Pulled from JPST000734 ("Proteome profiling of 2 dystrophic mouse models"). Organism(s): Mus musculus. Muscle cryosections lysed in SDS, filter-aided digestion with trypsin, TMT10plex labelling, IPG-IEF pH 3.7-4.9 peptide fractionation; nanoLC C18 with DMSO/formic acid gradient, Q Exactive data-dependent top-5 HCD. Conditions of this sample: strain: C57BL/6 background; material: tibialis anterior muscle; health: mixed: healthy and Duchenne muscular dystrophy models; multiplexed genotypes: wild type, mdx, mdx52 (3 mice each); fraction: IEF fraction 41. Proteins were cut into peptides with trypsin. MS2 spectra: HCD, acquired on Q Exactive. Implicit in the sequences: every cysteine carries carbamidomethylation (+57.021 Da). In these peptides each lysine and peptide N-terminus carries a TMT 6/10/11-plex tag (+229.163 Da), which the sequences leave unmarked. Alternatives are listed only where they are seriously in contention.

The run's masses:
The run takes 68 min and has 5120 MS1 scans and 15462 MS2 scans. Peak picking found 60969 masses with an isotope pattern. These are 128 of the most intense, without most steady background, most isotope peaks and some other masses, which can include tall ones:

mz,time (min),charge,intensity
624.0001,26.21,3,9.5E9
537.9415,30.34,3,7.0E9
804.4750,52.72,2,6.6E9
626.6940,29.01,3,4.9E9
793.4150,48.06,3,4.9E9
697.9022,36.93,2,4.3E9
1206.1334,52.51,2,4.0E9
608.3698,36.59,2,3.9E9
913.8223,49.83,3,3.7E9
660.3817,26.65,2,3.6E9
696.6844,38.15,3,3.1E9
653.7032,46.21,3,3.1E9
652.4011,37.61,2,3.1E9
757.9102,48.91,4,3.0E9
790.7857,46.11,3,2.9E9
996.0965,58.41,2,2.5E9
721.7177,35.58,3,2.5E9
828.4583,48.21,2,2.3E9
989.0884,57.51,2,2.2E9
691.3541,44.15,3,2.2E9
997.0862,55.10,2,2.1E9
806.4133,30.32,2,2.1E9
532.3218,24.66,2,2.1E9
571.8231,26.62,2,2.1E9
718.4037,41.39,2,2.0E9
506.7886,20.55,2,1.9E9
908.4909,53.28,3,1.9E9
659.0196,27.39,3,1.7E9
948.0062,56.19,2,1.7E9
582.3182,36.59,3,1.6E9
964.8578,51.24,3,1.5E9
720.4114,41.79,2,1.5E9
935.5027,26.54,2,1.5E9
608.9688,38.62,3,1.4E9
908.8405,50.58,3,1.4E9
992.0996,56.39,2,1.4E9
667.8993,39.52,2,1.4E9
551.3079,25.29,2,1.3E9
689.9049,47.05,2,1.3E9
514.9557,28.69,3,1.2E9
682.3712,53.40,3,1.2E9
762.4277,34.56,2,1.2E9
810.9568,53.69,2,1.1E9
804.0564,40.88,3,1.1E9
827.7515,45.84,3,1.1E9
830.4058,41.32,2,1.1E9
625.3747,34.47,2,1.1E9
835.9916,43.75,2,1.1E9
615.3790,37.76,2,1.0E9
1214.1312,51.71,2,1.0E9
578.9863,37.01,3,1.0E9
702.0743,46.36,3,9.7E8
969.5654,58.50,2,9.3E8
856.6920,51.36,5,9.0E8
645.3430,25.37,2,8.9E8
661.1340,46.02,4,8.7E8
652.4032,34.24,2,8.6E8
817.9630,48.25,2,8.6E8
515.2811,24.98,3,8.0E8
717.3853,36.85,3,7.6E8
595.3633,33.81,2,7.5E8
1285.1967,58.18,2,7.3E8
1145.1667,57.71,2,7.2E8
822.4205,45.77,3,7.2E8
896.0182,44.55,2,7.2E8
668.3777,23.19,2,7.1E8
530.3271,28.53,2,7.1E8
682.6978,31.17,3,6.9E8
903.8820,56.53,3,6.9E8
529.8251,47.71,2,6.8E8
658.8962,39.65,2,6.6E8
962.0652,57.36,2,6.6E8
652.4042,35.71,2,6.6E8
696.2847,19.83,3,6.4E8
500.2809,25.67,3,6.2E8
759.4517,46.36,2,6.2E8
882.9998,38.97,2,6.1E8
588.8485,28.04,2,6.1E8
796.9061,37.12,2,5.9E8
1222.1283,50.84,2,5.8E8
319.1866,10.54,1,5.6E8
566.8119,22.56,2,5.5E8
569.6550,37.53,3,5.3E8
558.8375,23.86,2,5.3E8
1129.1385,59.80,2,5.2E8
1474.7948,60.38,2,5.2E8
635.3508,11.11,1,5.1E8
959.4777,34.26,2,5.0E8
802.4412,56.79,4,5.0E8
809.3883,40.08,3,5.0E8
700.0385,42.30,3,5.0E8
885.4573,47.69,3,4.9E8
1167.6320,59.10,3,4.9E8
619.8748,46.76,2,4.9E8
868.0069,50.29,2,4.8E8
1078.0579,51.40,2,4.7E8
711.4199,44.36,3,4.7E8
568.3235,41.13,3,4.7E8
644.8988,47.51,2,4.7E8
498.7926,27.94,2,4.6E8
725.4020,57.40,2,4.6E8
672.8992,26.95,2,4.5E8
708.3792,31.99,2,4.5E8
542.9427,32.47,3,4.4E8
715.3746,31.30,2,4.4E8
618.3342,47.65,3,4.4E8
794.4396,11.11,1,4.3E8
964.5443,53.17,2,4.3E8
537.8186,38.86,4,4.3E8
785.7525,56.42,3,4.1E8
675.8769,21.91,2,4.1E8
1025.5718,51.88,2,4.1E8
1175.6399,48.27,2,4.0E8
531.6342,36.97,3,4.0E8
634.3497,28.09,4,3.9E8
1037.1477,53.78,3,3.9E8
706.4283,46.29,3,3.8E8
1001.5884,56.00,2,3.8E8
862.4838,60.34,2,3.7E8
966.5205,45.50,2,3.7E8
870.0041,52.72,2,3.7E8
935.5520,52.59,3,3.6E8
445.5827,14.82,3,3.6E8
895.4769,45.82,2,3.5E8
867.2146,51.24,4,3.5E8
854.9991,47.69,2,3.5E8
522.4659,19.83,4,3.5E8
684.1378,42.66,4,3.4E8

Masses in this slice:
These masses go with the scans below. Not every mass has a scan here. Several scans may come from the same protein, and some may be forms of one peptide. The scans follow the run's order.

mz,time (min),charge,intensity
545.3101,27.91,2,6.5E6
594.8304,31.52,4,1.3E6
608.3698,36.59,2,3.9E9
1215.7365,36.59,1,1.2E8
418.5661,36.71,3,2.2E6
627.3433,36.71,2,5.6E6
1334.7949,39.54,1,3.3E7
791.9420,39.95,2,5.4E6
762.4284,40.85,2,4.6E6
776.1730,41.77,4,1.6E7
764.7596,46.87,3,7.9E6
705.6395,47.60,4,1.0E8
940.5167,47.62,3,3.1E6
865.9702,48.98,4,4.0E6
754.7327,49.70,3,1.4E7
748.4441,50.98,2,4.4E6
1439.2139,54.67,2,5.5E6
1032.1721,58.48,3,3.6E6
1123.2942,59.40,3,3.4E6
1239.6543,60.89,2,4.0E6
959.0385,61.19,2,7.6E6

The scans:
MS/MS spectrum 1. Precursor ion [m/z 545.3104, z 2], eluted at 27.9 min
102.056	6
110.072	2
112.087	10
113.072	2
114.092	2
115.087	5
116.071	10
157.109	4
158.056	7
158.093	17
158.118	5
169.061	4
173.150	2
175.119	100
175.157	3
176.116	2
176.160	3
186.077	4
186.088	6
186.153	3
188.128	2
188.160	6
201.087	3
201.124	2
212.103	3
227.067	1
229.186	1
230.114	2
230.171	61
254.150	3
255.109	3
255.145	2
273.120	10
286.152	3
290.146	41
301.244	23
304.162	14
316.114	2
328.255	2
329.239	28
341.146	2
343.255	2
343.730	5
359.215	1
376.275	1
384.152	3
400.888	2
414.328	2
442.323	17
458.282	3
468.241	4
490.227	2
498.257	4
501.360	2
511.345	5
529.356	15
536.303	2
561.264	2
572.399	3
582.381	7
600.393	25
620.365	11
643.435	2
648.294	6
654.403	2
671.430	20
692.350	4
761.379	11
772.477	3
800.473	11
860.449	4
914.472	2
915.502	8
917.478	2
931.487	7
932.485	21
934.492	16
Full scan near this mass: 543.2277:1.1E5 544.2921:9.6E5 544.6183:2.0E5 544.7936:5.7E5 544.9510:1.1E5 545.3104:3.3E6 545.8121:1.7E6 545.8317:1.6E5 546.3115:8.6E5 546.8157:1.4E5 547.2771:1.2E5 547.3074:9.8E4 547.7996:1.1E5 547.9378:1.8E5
Annotated peaks: 175.119 is y1 | 290.146 is y2 | 490.227 is y4 | 561.264 is y5 | 648.294 is y6 | 761.379 is y7 | 329.239 is b1 | 442.323 is b2 | 529.356 is b3 | 600.393 is b4 | 671.430 is b5 | 800.473 is b6 | 915.502 is b7 | 157.109 is y1-H2O | 158.093 is y1-NH3 | 273.120 is y2-NH3 | 511.345 is b3-H2O | 582.381 is b4-H2O | 301.244 is a1 | 414.328 is a2 | 501.360 is a3 | 572.399 is a4 | 643.435 is a5 | 772.477 is a6 | 536.303 is parent-H2O++ | 201.087 is AE internal | 201.124 is LS internal | 212.103 is SAA-H2O internal | 230.114 is SAA internal | 316.114 is AED internal | 102.056 is imm(E) | 112.087 is imm(R-NH3) | 230.171 is tag ion
Proposed sequence: VLSAAEDR
Estimated confidence: 99%

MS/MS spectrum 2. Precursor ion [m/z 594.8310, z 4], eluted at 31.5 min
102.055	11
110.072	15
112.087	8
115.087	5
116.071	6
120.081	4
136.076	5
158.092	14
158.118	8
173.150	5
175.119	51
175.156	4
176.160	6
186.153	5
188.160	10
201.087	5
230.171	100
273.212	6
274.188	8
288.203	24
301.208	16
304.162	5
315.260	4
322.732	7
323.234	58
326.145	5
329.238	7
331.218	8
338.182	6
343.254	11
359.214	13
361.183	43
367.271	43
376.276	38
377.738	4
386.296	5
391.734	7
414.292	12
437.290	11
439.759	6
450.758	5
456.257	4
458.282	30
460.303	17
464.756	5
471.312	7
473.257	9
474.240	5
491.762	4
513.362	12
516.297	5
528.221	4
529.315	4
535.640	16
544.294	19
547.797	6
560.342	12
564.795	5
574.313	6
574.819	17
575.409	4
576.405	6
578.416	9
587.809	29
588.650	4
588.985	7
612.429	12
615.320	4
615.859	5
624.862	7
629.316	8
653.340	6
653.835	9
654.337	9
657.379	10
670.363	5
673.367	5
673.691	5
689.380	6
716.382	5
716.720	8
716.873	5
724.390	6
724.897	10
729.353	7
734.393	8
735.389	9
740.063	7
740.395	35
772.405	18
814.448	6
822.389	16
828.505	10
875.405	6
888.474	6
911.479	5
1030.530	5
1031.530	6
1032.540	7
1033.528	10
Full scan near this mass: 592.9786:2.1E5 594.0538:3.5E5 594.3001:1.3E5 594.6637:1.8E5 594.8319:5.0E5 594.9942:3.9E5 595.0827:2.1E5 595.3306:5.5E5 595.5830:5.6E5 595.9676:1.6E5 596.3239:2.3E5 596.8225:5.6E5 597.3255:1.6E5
Annotated peaks: -
Proposed sequence: no peptide assigned

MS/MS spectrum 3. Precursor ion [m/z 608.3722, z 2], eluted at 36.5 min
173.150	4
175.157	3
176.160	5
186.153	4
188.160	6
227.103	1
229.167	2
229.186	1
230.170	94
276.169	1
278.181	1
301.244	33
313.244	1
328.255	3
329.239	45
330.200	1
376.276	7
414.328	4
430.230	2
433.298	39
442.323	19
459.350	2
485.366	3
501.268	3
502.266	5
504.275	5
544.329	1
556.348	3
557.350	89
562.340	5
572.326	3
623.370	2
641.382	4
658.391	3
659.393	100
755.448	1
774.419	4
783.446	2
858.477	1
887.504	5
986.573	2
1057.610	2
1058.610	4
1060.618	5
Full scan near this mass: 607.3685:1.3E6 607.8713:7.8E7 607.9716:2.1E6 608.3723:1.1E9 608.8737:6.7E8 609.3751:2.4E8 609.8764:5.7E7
Annotated peaks: 376.276 is y1 | 433.298 is y2 | 562.340 is y3 | 659.393 is y4 | 330.200 is y4++ | 774.419 is y5 | 887.504 is y6 | 329.239 is b1 | 442.323 is b2 | 557.350 is b3 | 783.446 is b5 | 544.329 is y3-H2O | 641.382 is y4-H2O | 301.244 is a1 | 414.328 is a2 | 755.448 is a5 | 227.103 is PE internal | 230.170 is tag ion
Proposed sequence: VLDPEGK
Estimated confidence: 99%

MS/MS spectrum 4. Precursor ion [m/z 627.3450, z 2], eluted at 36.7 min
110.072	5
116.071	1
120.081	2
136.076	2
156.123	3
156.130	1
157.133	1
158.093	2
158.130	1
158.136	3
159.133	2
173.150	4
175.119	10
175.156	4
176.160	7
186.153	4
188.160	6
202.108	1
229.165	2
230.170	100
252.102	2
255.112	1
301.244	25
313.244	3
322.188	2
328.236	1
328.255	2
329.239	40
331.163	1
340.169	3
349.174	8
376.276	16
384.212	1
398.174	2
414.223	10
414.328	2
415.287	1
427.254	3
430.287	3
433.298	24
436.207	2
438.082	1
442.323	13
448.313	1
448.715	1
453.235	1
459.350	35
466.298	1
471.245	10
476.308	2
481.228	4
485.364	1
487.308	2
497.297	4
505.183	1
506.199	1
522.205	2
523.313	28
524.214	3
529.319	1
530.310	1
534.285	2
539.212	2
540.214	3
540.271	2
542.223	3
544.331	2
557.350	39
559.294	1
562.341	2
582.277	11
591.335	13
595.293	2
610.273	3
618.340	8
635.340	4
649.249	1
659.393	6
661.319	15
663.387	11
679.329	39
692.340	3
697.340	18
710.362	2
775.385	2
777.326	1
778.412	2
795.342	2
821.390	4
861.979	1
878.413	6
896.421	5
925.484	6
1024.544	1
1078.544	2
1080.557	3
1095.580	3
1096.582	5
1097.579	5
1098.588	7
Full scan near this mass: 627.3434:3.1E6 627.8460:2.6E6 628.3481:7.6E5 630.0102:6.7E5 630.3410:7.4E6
Compared with scan 3, this peptide measures about 37.95 Da heavier. Shared peaks include that scan's b1, b2, y1, y2, y3 and y4. Shifted by that mass: scan 3's b3 to 595.293, b5 to 821.390.
Annotated peaks: 376.276 is y1 | 433.298 is y2 | 562.341 is y3 | 659.393 is y4 | 329.239 is b1 | 442.323 is b2 | 595.293 is b3 | 821.390 is b5 | 878.413 is b6 | 415.287 is y2-H2O | 544.331 is y3-H2O | 795.342 is y5-NH3 | 398.174 is y5-NH3++ | 301.244 is a1 | 414.328 is a2 | 618.340 is parent-H2O++ | 230.170 is tag ion
Proposed sequence: VLDPEGK, carrying a calcium ion in place of two protons (+37.947 Da) at an undetermined site
Estimated confidence: 90%

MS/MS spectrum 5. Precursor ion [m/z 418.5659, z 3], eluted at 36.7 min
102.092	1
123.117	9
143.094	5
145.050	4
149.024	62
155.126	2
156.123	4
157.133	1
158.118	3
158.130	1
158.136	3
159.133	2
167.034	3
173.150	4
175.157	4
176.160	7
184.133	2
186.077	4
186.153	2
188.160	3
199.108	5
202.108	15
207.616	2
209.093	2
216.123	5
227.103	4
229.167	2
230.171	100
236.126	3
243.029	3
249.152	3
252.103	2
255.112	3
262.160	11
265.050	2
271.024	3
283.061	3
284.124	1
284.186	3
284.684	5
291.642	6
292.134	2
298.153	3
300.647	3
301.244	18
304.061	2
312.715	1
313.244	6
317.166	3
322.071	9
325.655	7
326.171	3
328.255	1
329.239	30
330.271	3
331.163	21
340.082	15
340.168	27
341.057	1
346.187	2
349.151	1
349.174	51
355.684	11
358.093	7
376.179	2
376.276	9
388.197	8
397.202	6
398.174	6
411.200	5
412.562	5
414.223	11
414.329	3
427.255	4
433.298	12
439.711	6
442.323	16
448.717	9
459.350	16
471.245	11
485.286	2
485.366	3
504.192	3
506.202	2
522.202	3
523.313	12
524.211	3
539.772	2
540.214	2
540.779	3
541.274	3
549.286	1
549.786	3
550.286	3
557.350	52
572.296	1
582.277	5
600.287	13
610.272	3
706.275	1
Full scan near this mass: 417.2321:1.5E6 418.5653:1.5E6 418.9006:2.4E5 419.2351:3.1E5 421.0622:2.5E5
Same neutral mass as scan 4, in a different charge state and at about the same time. A modification may sit on another residue here, which would move the fragments between the two sites. Shared peaks include that scan's b1, b2, y1 and y2.
Annotated peaks: 376.276 is y1 | 433.298 is y2 | 600.287 is y3 | 300.647 is y3++ | 349.174 is y4++ | 329.239 is b1 | 442.323 is b2 | 557.350 is b3 | 582.277 is y3-H2O | 291.642 is y3-H2O++ | 292.134 is y3-NH3++ | 340.168 is y4-H2O++ | 398.174 is y5-NH3++ | 301.244 is a1 | 414.329 is a2 | 412.562 is parent-H2O+++ | 304.061 is PE[Cation:Ca]G-H2O internal | 322.071 is PE[Cation:Ca]G internal | 326.171 is LDP internal | 230.171 is tag ion
Proposed sequence: VLDPEGK with a calcium ion in place of two protons (+37.947 Da); the site is not settled
Estimated confidence: 90%

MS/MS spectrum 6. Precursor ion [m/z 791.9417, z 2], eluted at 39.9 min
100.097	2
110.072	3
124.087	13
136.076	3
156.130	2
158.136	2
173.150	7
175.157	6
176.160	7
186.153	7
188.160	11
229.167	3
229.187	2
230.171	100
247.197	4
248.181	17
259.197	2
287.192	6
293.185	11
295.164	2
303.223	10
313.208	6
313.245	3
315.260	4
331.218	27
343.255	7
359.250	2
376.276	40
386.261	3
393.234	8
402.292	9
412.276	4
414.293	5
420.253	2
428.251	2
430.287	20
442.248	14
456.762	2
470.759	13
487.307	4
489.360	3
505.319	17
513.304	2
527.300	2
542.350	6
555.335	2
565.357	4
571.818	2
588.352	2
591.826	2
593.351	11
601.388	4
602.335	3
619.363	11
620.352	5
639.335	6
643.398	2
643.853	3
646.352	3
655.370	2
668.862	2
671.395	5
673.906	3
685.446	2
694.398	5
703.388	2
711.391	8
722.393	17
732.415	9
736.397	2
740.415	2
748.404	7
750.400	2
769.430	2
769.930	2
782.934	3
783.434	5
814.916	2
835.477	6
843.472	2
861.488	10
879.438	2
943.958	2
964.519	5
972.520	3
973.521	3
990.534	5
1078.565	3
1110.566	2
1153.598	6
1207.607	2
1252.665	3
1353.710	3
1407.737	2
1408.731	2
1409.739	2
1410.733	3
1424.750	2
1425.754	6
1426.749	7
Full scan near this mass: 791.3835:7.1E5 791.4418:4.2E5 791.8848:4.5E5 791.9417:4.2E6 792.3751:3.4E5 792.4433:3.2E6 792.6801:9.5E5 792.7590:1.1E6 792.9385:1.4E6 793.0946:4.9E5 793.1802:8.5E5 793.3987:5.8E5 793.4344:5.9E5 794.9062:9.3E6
Annotated peaks: 376.276 is y1 | 505.319 is y2 | 619.363 is y3 | 748.404 is y4 | 861.488 is y5 | 990.534 is y6 | 1153.598 is y7 | 1252.665 is y8 | 331.218 is b1 | 430.287 is b2 | 593.351 is b3 | 722.393 is b4 | 835.477 is b5 | 964.519 is b6 | 1078.565 is b7 | 1207.607 is b8 | 359.250 is y1-NH3 | 487.307 is y2-H2O | 602.335 is y3-NH3 | 843.472 is y5-H2O | 972.520 is y6-H2O | 412.276 is b2-H2O | 303.223 is a1 | 402.292 is a2 | 565.357 is a3 | 694.398 is a4 | 782.934 is parent-H2O++ | 783.434 is parent-NH3++ | 136.076 is imm(Y) | 230.171 is tag ion | 973.521 is y6-H2O iso1
Proposed sequence: TVYELENEK
Estimated confidence: 99%

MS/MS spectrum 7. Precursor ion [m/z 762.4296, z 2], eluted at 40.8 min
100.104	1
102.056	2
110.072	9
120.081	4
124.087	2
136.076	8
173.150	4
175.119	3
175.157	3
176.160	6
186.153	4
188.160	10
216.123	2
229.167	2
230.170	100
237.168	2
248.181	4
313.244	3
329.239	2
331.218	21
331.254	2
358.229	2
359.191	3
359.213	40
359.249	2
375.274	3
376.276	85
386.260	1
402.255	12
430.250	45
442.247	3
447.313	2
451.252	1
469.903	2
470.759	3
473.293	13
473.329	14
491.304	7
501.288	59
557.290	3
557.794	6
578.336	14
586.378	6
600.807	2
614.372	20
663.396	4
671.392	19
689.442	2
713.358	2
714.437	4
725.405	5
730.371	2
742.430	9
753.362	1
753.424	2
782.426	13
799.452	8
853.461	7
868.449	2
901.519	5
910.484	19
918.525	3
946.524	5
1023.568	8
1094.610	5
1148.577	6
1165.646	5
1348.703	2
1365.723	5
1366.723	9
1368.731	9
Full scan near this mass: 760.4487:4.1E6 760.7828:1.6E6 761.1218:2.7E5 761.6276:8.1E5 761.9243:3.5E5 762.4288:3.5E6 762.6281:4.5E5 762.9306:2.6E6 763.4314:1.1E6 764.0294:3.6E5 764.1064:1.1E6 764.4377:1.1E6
Annotated peaks: 376.276 is y1 | 491.304 is y2 | 578.336 is y3 | 725.405 is y4 | 782.426 is y5 | 853.461 is y6 | 910.484 is y7 | 1023.568 is y8 | 1094.610 is y9 | 1165.646 is y10 | 359.213 is b1 | 430.250 is b2 | 501.288 is b3 | 614.372 is b4 | 671.392 is b5 | 742.430 is b6 | 799.452 is b7 | 946.524 is b8 | 1148.577 is b10 | 359.249 is y1-NH3 | 331.218 is a1 | 402.255 is a2 | 473.293 is a3 | 586.378 is a4 | 714.437 is a6 | 918.525 is a8 | 753.424 is parent-H2O++ | 102.056 is imm(E) | 120.081 is imm(F) | 230.170 is tag ion
Proposed sequence: EAALGAGFSDK
Estimated confidence: 99%

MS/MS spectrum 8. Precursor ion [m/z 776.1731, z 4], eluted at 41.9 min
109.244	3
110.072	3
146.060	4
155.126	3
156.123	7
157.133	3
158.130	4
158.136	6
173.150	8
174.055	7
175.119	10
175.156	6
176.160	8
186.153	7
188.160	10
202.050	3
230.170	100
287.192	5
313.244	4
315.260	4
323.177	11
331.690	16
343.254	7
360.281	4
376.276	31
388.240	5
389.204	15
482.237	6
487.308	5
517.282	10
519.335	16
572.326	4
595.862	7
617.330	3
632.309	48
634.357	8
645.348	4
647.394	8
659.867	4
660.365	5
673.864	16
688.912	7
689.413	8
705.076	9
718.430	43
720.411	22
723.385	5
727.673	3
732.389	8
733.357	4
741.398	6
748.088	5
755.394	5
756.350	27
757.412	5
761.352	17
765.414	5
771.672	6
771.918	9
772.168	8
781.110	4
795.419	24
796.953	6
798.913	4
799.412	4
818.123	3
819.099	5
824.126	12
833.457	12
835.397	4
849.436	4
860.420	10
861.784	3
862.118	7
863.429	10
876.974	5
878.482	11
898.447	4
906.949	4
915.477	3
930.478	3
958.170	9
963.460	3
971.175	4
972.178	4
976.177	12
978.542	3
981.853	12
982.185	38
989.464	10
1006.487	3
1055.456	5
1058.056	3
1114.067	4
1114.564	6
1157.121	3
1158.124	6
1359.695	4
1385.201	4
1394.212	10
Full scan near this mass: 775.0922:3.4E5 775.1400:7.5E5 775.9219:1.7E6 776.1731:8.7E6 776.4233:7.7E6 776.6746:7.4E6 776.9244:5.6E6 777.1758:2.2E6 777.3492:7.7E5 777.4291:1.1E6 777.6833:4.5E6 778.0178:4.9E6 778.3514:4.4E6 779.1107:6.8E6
Annotated peaks: 376.276 is y1 | 519.335 is y2 | 647.394 is y3 | 718.430 is y4 | 833.457 is y5 | 595.862 is y6++ | 688.912 is y8++ | 796.953 is y10++ | 878.482 is y11++ | 705.076 is y12+++ | 748.088 is y13+++ | 781.110 is y14+++ | 824.126 is y15+++ | 287.192 is b1 | 388.240 is b2 | 517.282 is b3 | 632.309 is b4 | 761.352 is b5 | 860.420 is b6 | 989.464 is b7 | 673.864 is b8++ | 755.394 is b9++ | 798.913 is b10++ | 863.429 is b11++ | 906.949 is b12++ | 795.419 is b15+++ | 819.099 is b16+++ | 861.784 is b17+++ | 733.357 is a5 | 771.672 is parent-H2O++++ | 771.918 is parent-NH3++++ | 230.170 is tag ion | 689.413 is y8++ iso1 | 772.168 is parent-NH3++++ iso1 | 799.412 is b10++ iso1 | 862.118 is b17+++ iso1
Proposed sequence: GTEDEVEKYSESVKDAQE[Methyl]K
Estimated confidence: 90%

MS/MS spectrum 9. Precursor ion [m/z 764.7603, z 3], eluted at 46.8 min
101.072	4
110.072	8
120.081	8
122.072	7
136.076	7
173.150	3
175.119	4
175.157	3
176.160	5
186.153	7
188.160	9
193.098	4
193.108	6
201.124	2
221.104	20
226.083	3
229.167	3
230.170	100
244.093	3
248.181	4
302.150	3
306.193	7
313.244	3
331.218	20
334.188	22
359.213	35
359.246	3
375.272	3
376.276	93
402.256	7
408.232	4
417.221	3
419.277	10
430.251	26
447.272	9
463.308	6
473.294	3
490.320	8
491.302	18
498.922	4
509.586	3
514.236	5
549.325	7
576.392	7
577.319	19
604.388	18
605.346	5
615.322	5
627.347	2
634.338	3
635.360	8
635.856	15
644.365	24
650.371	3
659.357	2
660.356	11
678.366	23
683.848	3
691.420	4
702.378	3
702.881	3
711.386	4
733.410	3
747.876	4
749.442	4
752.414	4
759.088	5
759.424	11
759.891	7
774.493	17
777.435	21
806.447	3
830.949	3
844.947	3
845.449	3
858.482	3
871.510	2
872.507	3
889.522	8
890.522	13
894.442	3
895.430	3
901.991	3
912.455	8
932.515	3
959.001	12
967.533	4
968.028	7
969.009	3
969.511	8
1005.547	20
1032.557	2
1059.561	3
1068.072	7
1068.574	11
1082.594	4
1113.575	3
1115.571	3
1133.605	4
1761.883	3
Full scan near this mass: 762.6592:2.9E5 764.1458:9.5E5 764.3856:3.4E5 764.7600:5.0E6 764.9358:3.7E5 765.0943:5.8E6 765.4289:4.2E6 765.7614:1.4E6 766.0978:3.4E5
Annotated peaks: 376.276 is y1 | 491.302 is y2 | 604.388 is y3 | 774.493 is y5 | 889.522 is y6 | 644.365 is y9++ | 858.482 is y13++ | 967.533 is y15++ | 359.213 is b1 | 430.251 is b2 | 577.319 is b3 | 678.366 is b4 | 777.435 is b5 | 890.522 is b6 | 1005.547 is b7 | 1133.605 is b8 | 702.378 is b10++ | 759.891 is b11++ | 844.947 is b13++ | 959.001 is b15++ | 473.294 is y2-H2O | 871.510 is y6-H2O | 635.360 is y9-H2O++ | 635.856 is y9-NH3++ | 660.356 is b4-H2O | 759.424 is b5-H2O | 872.507 is b6-H2O | 331.218 is a1 | 402.256 is a2 | 549.325 is a3 | 650.371 is a4 | 749.442 is a5 | 759.088 is parent-NH3+++ | 201.124 is TV internal | 244.093 is DQ internal | 514.236 is DQNR internal | 101.072 is imm(Q) | 120.081 is imm(F) | 230.170 is tag ion | 702.881 is b10++ iso1 | 845.449 is b13++ iso1 | 968.028 is y15++ iso1
Proposed sequence: EAFTVIDQNRDGIIDK
Estimated confidence: 99%

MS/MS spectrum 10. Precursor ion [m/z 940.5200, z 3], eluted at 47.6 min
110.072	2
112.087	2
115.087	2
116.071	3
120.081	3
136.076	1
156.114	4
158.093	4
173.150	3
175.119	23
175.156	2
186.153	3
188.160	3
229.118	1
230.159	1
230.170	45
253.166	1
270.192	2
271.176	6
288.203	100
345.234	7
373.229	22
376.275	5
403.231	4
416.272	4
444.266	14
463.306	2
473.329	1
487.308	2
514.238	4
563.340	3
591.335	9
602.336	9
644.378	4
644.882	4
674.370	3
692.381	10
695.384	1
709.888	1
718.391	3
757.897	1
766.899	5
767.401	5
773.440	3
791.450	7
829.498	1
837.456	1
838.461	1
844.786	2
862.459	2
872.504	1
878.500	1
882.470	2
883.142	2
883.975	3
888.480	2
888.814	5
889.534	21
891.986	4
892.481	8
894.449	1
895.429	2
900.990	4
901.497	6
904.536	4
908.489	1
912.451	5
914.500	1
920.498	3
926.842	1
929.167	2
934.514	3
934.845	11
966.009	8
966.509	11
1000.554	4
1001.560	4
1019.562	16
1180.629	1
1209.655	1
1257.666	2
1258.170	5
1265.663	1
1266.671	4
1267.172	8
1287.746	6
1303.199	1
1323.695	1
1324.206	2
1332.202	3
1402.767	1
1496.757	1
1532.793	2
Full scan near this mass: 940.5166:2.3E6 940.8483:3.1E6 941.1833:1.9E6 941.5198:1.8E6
Annotated peaks: 175.119 is y1 | 288.203 is y2 | 403.231 is y3 | 889.534 is y5 | 1287.746 is y9 | 644.378 is y9++ | 1402.767 is y10 | 900.990 is y13++ | 373.229 is b1 | 444.266 is b2 | 591.335 is b3 | 692.381 is b4 | 791.450 is b5 | 904.536 is b6 | 1019.562 is b7 | 1532.793 is b11 | 766.899 is b11++ | 908.489 is b14++ | 966.009 is b15++ | 1266.671 is b18++ | 158.093 is y1-NH3 | 270.192 is y2-H2O | 271.176 is y2-NH3 | 872.504 is y5-NH3 | 891.986 is y13-H2O++ | 892.481 is y13-NH3++ | 674.370 is b4-H2O | 773.440 is b5-H2O | 1001.560 is b7-H2O | 757.897 is b11-H2O++ | 1257.666 is b18-H2O++ | 1258.170 is b18-NH3++ | 345.234 is a1 | 416.272 is a2 | 563.340 is a3 | 934.514 is parent-H2O+++ | 934.845 is parent-NH3+++ | 229.118 is ID internal | 487.308 is KE internal | 514.238 is DQNR internal | 602.336 is DKE internal | 112.087 is imm(R-NH3) | 120.081 is imm(F) | 230.170 is tag ion | 644.882 is y9++ iso1 | 767.401 is b11++ iso1 | 901.497 is y13++ iso1 | 966.509 is b15++ iso1 | 1267.172 is b18++ iso1
Proposed sequence: E[Methyl]AFTVIDQNRDGIIDKEDLR
Estimated confidence: 90%

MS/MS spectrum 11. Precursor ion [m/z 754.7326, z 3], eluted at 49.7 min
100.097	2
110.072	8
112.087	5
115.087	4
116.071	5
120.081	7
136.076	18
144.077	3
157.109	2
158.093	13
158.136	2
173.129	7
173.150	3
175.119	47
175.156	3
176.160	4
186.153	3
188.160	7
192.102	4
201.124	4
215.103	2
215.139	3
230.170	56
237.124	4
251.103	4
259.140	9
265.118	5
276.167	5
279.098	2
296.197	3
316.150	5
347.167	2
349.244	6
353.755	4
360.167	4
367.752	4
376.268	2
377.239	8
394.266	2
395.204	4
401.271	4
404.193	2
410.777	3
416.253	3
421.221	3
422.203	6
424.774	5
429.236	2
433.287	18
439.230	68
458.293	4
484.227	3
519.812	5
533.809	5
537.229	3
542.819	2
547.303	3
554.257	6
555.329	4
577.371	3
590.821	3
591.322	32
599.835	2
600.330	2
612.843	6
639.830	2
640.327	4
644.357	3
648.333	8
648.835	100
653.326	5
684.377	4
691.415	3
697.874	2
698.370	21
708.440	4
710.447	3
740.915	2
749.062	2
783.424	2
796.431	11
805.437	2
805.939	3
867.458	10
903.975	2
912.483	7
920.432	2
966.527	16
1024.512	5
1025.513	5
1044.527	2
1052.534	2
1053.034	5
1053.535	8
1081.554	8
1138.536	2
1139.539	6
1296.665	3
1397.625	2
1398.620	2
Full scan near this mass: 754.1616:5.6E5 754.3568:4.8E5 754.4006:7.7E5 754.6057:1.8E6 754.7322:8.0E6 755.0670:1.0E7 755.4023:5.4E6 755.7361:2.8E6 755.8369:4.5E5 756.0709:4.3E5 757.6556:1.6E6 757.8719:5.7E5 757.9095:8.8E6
Annotated peaks: 175.119 is y1 | 276.167 is y2 | 439.230 is y3 | 554.257 is y4 | 653.326 is y5 | 867.458 is y7 | 966.527 is y8 | 1081.554 is y9 | 377.239 is b1 | 367.752 is b2++ | 424.774 is b3++ | 533.809 is b4++ | 591.322 is b5++ | 1296.665 is b6 | 648.835 is b6++ | 698.370 is b7++ | 805.437 is b9++ | 912.483 is b11++ | 157.109 is y1-H2O | 158.093 is y1-NH3 | 259.140 is y2-NH3 | 421.221 is y3-H2O | 422.203 is y3-NH3 | 537.229 is y4-NH3 | 1397.625 is y11-NH3 | 639.830 is b6-H2O++ | 640.327 is b6-NH3++ | 796.431 is b9-H2O++ | 903.975 is b11-NH3++ | 349.244 is a1 | 749.062 is parent-NH3+++ | 173.129 is TV-CO internal | 201.124 is TV internal | 215.103 is DV internal | 215.139 is LT internal | 237.124 is YT-CO internal | 251.103 is DY-CO internal | 265.118 is YT internal | 279.098 is DY internal | 316.150 is TVD internal | 429.236 is DVLT internal | 112.087 is imm(R-NH3) | 120.081 is imm(F) | 136.076 is imm(Y) | 230.170 is tag ion | 805.939 is b9++ iso1 | 1398.620 is y11-NH3 iso1
Proposed sequence: FKNW[Dioxidation]DDVLTVDYTR
Estimated confidence: 90%

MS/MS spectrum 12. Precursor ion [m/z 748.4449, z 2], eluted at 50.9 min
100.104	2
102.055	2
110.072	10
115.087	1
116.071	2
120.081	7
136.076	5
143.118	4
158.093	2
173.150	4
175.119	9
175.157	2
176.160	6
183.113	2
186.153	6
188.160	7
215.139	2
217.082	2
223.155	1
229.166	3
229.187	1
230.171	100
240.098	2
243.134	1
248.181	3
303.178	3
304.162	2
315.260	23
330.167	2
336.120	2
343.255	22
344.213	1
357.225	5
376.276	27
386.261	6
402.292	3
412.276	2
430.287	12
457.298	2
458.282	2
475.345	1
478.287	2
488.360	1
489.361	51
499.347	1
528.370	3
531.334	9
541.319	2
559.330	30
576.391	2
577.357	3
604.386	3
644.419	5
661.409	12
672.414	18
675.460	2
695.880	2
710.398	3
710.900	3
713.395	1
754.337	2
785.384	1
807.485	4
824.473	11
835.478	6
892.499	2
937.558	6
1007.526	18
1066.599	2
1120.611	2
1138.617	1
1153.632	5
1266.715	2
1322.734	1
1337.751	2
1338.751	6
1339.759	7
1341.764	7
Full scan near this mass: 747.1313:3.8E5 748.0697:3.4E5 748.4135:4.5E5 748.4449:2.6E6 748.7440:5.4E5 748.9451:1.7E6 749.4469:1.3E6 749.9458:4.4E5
Annotated peaks: 376.276 is y1 | 489.361 is y2 | 604.386 is y3 | 661.409 is y4 | 824.473 is y5 | 937.558 is y6 | 1066.599 is y7 | 1153.632 is y8 | 343.255 is b1 | 430.287 is b2 | 559.330 is b3 | 672.414 is b4 | 835.478 is b5 | 892.499 is b6 | 1007.526 is b7 | 1120.611 is b8 | 412.276 is b2-H2O | 541.319 is b3-H2O | 315.260 is a1 | 402.292 is a2 | 531.334 is a3 | 644.419 is a4 | 807.485 is a5 | 215.139 is Q[Deamidated]L-CO internal | 217.082 is SQ[Deamidated] internal | 243.134 is Q[Deamidated]L internal | 330.167 is SQ[Deamidated]L internal | 336.120 is YGD internal | 136.076 is imm(Y) | 230.171 is tag ion
Proposed sequence: ISQ[Deamidated]LYGDLK
Estimated confidence: 99%

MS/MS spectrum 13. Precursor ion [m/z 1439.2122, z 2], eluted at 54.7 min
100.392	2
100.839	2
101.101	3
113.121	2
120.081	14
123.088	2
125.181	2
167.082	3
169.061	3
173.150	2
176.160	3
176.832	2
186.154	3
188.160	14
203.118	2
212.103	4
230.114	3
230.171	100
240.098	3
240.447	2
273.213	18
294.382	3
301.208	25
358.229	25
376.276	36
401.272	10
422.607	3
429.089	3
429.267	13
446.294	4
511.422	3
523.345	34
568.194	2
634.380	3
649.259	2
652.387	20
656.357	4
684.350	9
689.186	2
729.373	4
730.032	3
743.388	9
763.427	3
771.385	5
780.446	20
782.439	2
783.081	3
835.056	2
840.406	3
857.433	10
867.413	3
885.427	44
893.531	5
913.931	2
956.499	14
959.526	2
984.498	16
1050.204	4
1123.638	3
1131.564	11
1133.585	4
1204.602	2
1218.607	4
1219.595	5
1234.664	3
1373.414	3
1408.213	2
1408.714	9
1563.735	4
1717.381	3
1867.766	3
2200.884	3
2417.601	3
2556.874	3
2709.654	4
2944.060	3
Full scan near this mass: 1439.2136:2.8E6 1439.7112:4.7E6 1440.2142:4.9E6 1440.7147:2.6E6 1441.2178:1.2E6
Annotated peaks: 376.276 is y1 | 523.345 is y2 | 652.387 is y3 | 780.446 is y4 | 893.531 is y5 | 301.208 is b1 | 358.229 is b2 | 429.267 is b3 | 684.350 is b6 | 771.385 is b7 | 885.427 is b8 | 984.498 is b9 | 1131.564 is b10 | 1218.607 is b11 | 634.380 is y3-H2O | 763.427 is y4-NH3 | 867.413 is b8-H2O | 1563.735 is b14-CH4SO | 273.213 is a1 | 401.272 is a3 | 656.357 is a6 | 743.388 is a7 | 857.433 is a8 | 956.499 is a9 | 212.103 is QT-H2O internal | 230.114 is QT internal | 120.081 is imm(F) | 230.171 is tag ion
Proposed sequence: AGAEGS[Dehydrated]SNVFSM[Oxidation]FDQTQIQEFK
Estimated confidence: 50%
Lower-ranked matches: AGAEGSS[Dehydrated]NVFSM[Oxidation]FDQTQIQEFK (prob. 20%); AGAE[Dehydrated]GSSNVFSM[Oxidation]FDQTQIQEFK (prob. 20%)

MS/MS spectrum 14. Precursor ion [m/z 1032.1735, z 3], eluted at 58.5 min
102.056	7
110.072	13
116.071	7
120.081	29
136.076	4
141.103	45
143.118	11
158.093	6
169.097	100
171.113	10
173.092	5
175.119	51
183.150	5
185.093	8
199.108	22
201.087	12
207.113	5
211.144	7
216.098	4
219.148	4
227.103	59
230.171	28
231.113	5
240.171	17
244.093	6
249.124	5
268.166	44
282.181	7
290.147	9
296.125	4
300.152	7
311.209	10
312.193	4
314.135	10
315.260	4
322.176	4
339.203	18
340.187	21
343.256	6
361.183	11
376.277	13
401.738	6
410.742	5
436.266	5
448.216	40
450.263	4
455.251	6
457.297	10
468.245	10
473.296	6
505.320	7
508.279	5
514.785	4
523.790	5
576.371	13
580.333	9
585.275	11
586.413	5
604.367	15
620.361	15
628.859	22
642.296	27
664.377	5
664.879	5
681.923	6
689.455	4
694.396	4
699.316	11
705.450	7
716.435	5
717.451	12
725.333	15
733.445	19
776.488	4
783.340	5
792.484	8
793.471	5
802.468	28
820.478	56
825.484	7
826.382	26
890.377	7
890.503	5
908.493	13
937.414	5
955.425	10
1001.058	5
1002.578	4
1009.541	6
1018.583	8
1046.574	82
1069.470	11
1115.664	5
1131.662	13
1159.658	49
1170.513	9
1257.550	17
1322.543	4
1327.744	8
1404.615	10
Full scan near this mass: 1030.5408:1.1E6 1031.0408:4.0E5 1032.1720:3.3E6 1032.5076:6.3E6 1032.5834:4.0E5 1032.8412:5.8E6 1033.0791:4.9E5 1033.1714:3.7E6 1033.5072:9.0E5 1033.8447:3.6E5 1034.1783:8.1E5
Annotated peaks: -
Proposed sequence: unknown

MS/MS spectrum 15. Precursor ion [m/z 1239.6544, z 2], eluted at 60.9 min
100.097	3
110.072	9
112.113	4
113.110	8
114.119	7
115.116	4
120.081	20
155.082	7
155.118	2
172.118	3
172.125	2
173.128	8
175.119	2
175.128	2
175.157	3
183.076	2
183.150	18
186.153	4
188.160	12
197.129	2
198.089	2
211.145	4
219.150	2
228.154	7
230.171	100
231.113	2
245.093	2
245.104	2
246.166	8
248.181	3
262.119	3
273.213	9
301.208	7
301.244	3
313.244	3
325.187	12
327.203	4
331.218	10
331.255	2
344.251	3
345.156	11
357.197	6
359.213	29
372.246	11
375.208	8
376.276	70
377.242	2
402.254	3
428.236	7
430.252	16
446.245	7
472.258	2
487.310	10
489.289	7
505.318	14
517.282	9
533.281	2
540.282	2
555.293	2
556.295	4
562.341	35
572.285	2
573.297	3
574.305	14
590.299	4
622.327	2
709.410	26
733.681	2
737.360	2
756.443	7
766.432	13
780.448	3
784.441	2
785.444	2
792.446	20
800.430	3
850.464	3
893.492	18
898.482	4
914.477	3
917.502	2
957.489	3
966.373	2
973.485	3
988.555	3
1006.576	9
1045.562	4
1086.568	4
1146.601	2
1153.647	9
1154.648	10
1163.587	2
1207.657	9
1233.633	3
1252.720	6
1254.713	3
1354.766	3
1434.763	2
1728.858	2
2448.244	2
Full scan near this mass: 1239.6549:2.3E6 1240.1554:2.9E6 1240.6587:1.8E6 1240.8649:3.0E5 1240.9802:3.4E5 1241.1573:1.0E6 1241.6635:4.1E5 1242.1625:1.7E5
Annotated peaks: 376.276 is y1 | 505.318 is y2 | 562.341 is y3 | 709.410 is y4 | 973.485 is y6 | 1086.568 is y7 | 1233.633 is y8 | 359.213 is b1 | 430.252 is b2 | 517.282 is b3 | 574.305 is b4 | 784.441 is b6 | 898.482 is b7 | 1045.562 is b8 | 1146.601 is b9 | 487.310 is y2-H2O | 556.295 is b4-H2O | 766.432 is b6-H2O | 331.218 is a1 | 402.254 is a2 | 489.289 is a3 | 756.443 is a6 | 325.187 is PIN internal | 472.258 is PINF internal | 120.081 is imm(F) | 230.171 is tag ion | 785.444 is b6 iso1
Proposed sequence: EASGPINFTVFLTM[Dioxidation]FGEK
Estimated confidence: 90%

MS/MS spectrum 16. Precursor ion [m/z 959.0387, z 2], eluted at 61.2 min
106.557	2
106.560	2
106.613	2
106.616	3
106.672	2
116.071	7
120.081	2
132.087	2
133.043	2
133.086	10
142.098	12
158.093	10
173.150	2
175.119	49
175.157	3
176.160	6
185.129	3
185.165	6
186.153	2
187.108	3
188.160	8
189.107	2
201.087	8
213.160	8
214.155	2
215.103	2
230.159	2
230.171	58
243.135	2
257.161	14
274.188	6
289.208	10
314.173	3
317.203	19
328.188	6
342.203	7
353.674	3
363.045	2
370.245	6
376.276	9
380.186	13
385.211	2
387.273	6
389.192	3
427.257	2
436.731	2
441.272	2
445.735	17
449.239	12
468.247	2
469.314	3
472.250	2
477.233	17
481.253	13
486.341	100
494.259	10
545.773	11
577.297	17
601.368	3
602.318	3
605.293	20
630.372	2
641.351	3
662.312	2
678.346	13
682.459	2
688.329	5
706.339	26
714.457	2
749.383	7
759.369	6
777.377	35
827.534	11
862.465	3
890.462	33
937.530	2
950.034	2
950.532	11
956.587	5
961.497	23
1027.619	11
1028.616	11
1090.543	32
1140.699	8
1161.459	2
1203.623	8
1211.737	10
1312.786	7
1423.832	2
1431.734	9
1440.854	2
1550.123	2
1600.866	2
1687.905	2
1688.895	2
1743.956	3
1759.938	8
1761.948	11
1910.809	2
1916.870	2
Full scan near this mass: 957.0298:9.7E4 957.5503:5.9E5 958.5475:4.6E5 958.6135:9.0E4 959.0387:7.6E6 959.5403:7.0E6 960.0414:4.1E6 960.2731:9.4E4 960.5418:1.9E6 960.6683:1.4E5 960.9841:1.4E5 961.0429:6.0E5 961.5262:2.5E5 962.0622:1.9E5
Annotated peaks: 175.119 is y1 | 274.188 is y2 | 387.273 is y3 | 486.341 is y4 | 601.368 is y5 | 714.457 is y6 | 827.534 is y7 | 956.587 is y8 | 1027.619 is y9 | 1140.699 is y10 | 1211.737 is y11 | 1312.786 is y12 | 1440.854 is y13 | 1600.866 is y14 | 317.203 is b1 | 477.233 is b2 | 605.293 is b3 | 706.339 is b4 | 777.377 is b5 | 890.462 is b6 | 961.497 is b7 | 1090.543 is b8 | 1203.623 is b9 | 1431.734 is b11 | 158.093 is y1-NH3 | 257.161 is y2-NH3 | 370.245 is y3-NH3 | 469.314 is y4-NH3 | 688.329 is b4-H2O | 759.369 is b5-H2O | 289.208 is a1 | 449.239 is a2 | 577.297 is a3 | 678.346 is a4 | 749.383 is a5 | 862.465 is a6 | 950.034 is parent-H2O++ | 950.532 is parent-NH3++ | 185.129 is AL internal | 185.165 is VL-CO internal | 187.108 is DV-CO internal | 201.087 is AE internal | 213.160 is VL internal | 215.103 is DV internal | 243.135 is EI internal | 314.173 is LAE internal | 328.188 is LDV internal | 342.203 is ILD internal | 385.211 is ALAE internal | 427.257 is LAEI internal | 441.272 is ILDV internal | 133.043 is imm(C(cam)) | 230.171 is tag ion | 1028.616 is y9 iso1
Proposed sequence: SCQTALAEILDVLVR
Estimated confidence: 99%

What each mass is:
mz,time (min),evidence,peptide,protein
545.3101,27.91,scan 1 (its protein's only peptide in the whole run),VLSAAEDR,Trim47 (rests on one peptide)
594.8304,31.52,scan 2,unknown,-
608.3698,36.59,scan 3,VLDPEGK,Myl11 (or a close relative)
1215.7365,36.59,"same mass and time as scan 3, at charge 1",VLDPEGK,Myl11 (or a close relative)
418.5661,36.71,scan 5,"VLDPEGK and a calcium ion in place of two protons (+37.947 Da), position not fixed by the fragments",Myl11 (or a close relative)
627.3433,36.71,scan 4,VLDPEGK with a calcium ion in place of two protons (+37.947 Da) (unlocalised),Myl11 (or a close relative)
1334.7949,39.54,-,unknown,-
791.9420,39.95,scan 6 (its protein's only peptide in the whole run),TVYELENEK,Filip1 (rests on one peptide)
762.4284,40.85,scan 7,EAALGAGFSDK,Hadhb
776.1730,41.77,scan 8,GTEDEVEKYSESVKDAQE[Methyl]K,Tpm2
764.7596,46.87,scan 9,EAFTVIDQNRDGIIDK,Myl11
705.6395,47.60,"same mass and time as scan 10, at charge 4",E[Methyl]AFTVIDQNRDGIIDKEDLR,Myl11
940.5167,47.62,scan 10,E[Methyl]AFTVIDQNRDGIIDKEDLR,Myl11
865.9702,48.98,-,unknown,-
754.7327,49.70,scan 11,FKNW[Dioxidation]DDVLTVDYTR,Flii
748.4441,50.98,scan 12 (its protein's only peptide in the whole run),ISQ[Deamidated]LYGDLK,Sdha (rests on one peptide)
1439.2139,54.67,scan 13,AGAEGS[Dehydrated]SNVFSM[Oxidation]FDQTQIQEFK (site uncertain),Myl11
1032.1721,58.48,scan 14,unknown,-
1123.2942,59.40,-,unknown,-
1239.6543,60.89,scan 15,EASGPINFTVFLTM[Dioxidation]FGEK,Myl11
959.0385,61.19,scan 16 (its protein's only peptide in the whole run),SCQTALAEILDVLVR,Iars2 (rests on one peptide)

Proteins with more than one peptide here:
- Scans 3, 4, 5, 9, 10, 13 and 15: 5 peptides of Myosin regulatory light chain 11 (Myl11, P97457). These scans cover residues 10-51, 73-90 and 106-112 of its 169 residues. 1 of the peptides could also come from a close relative.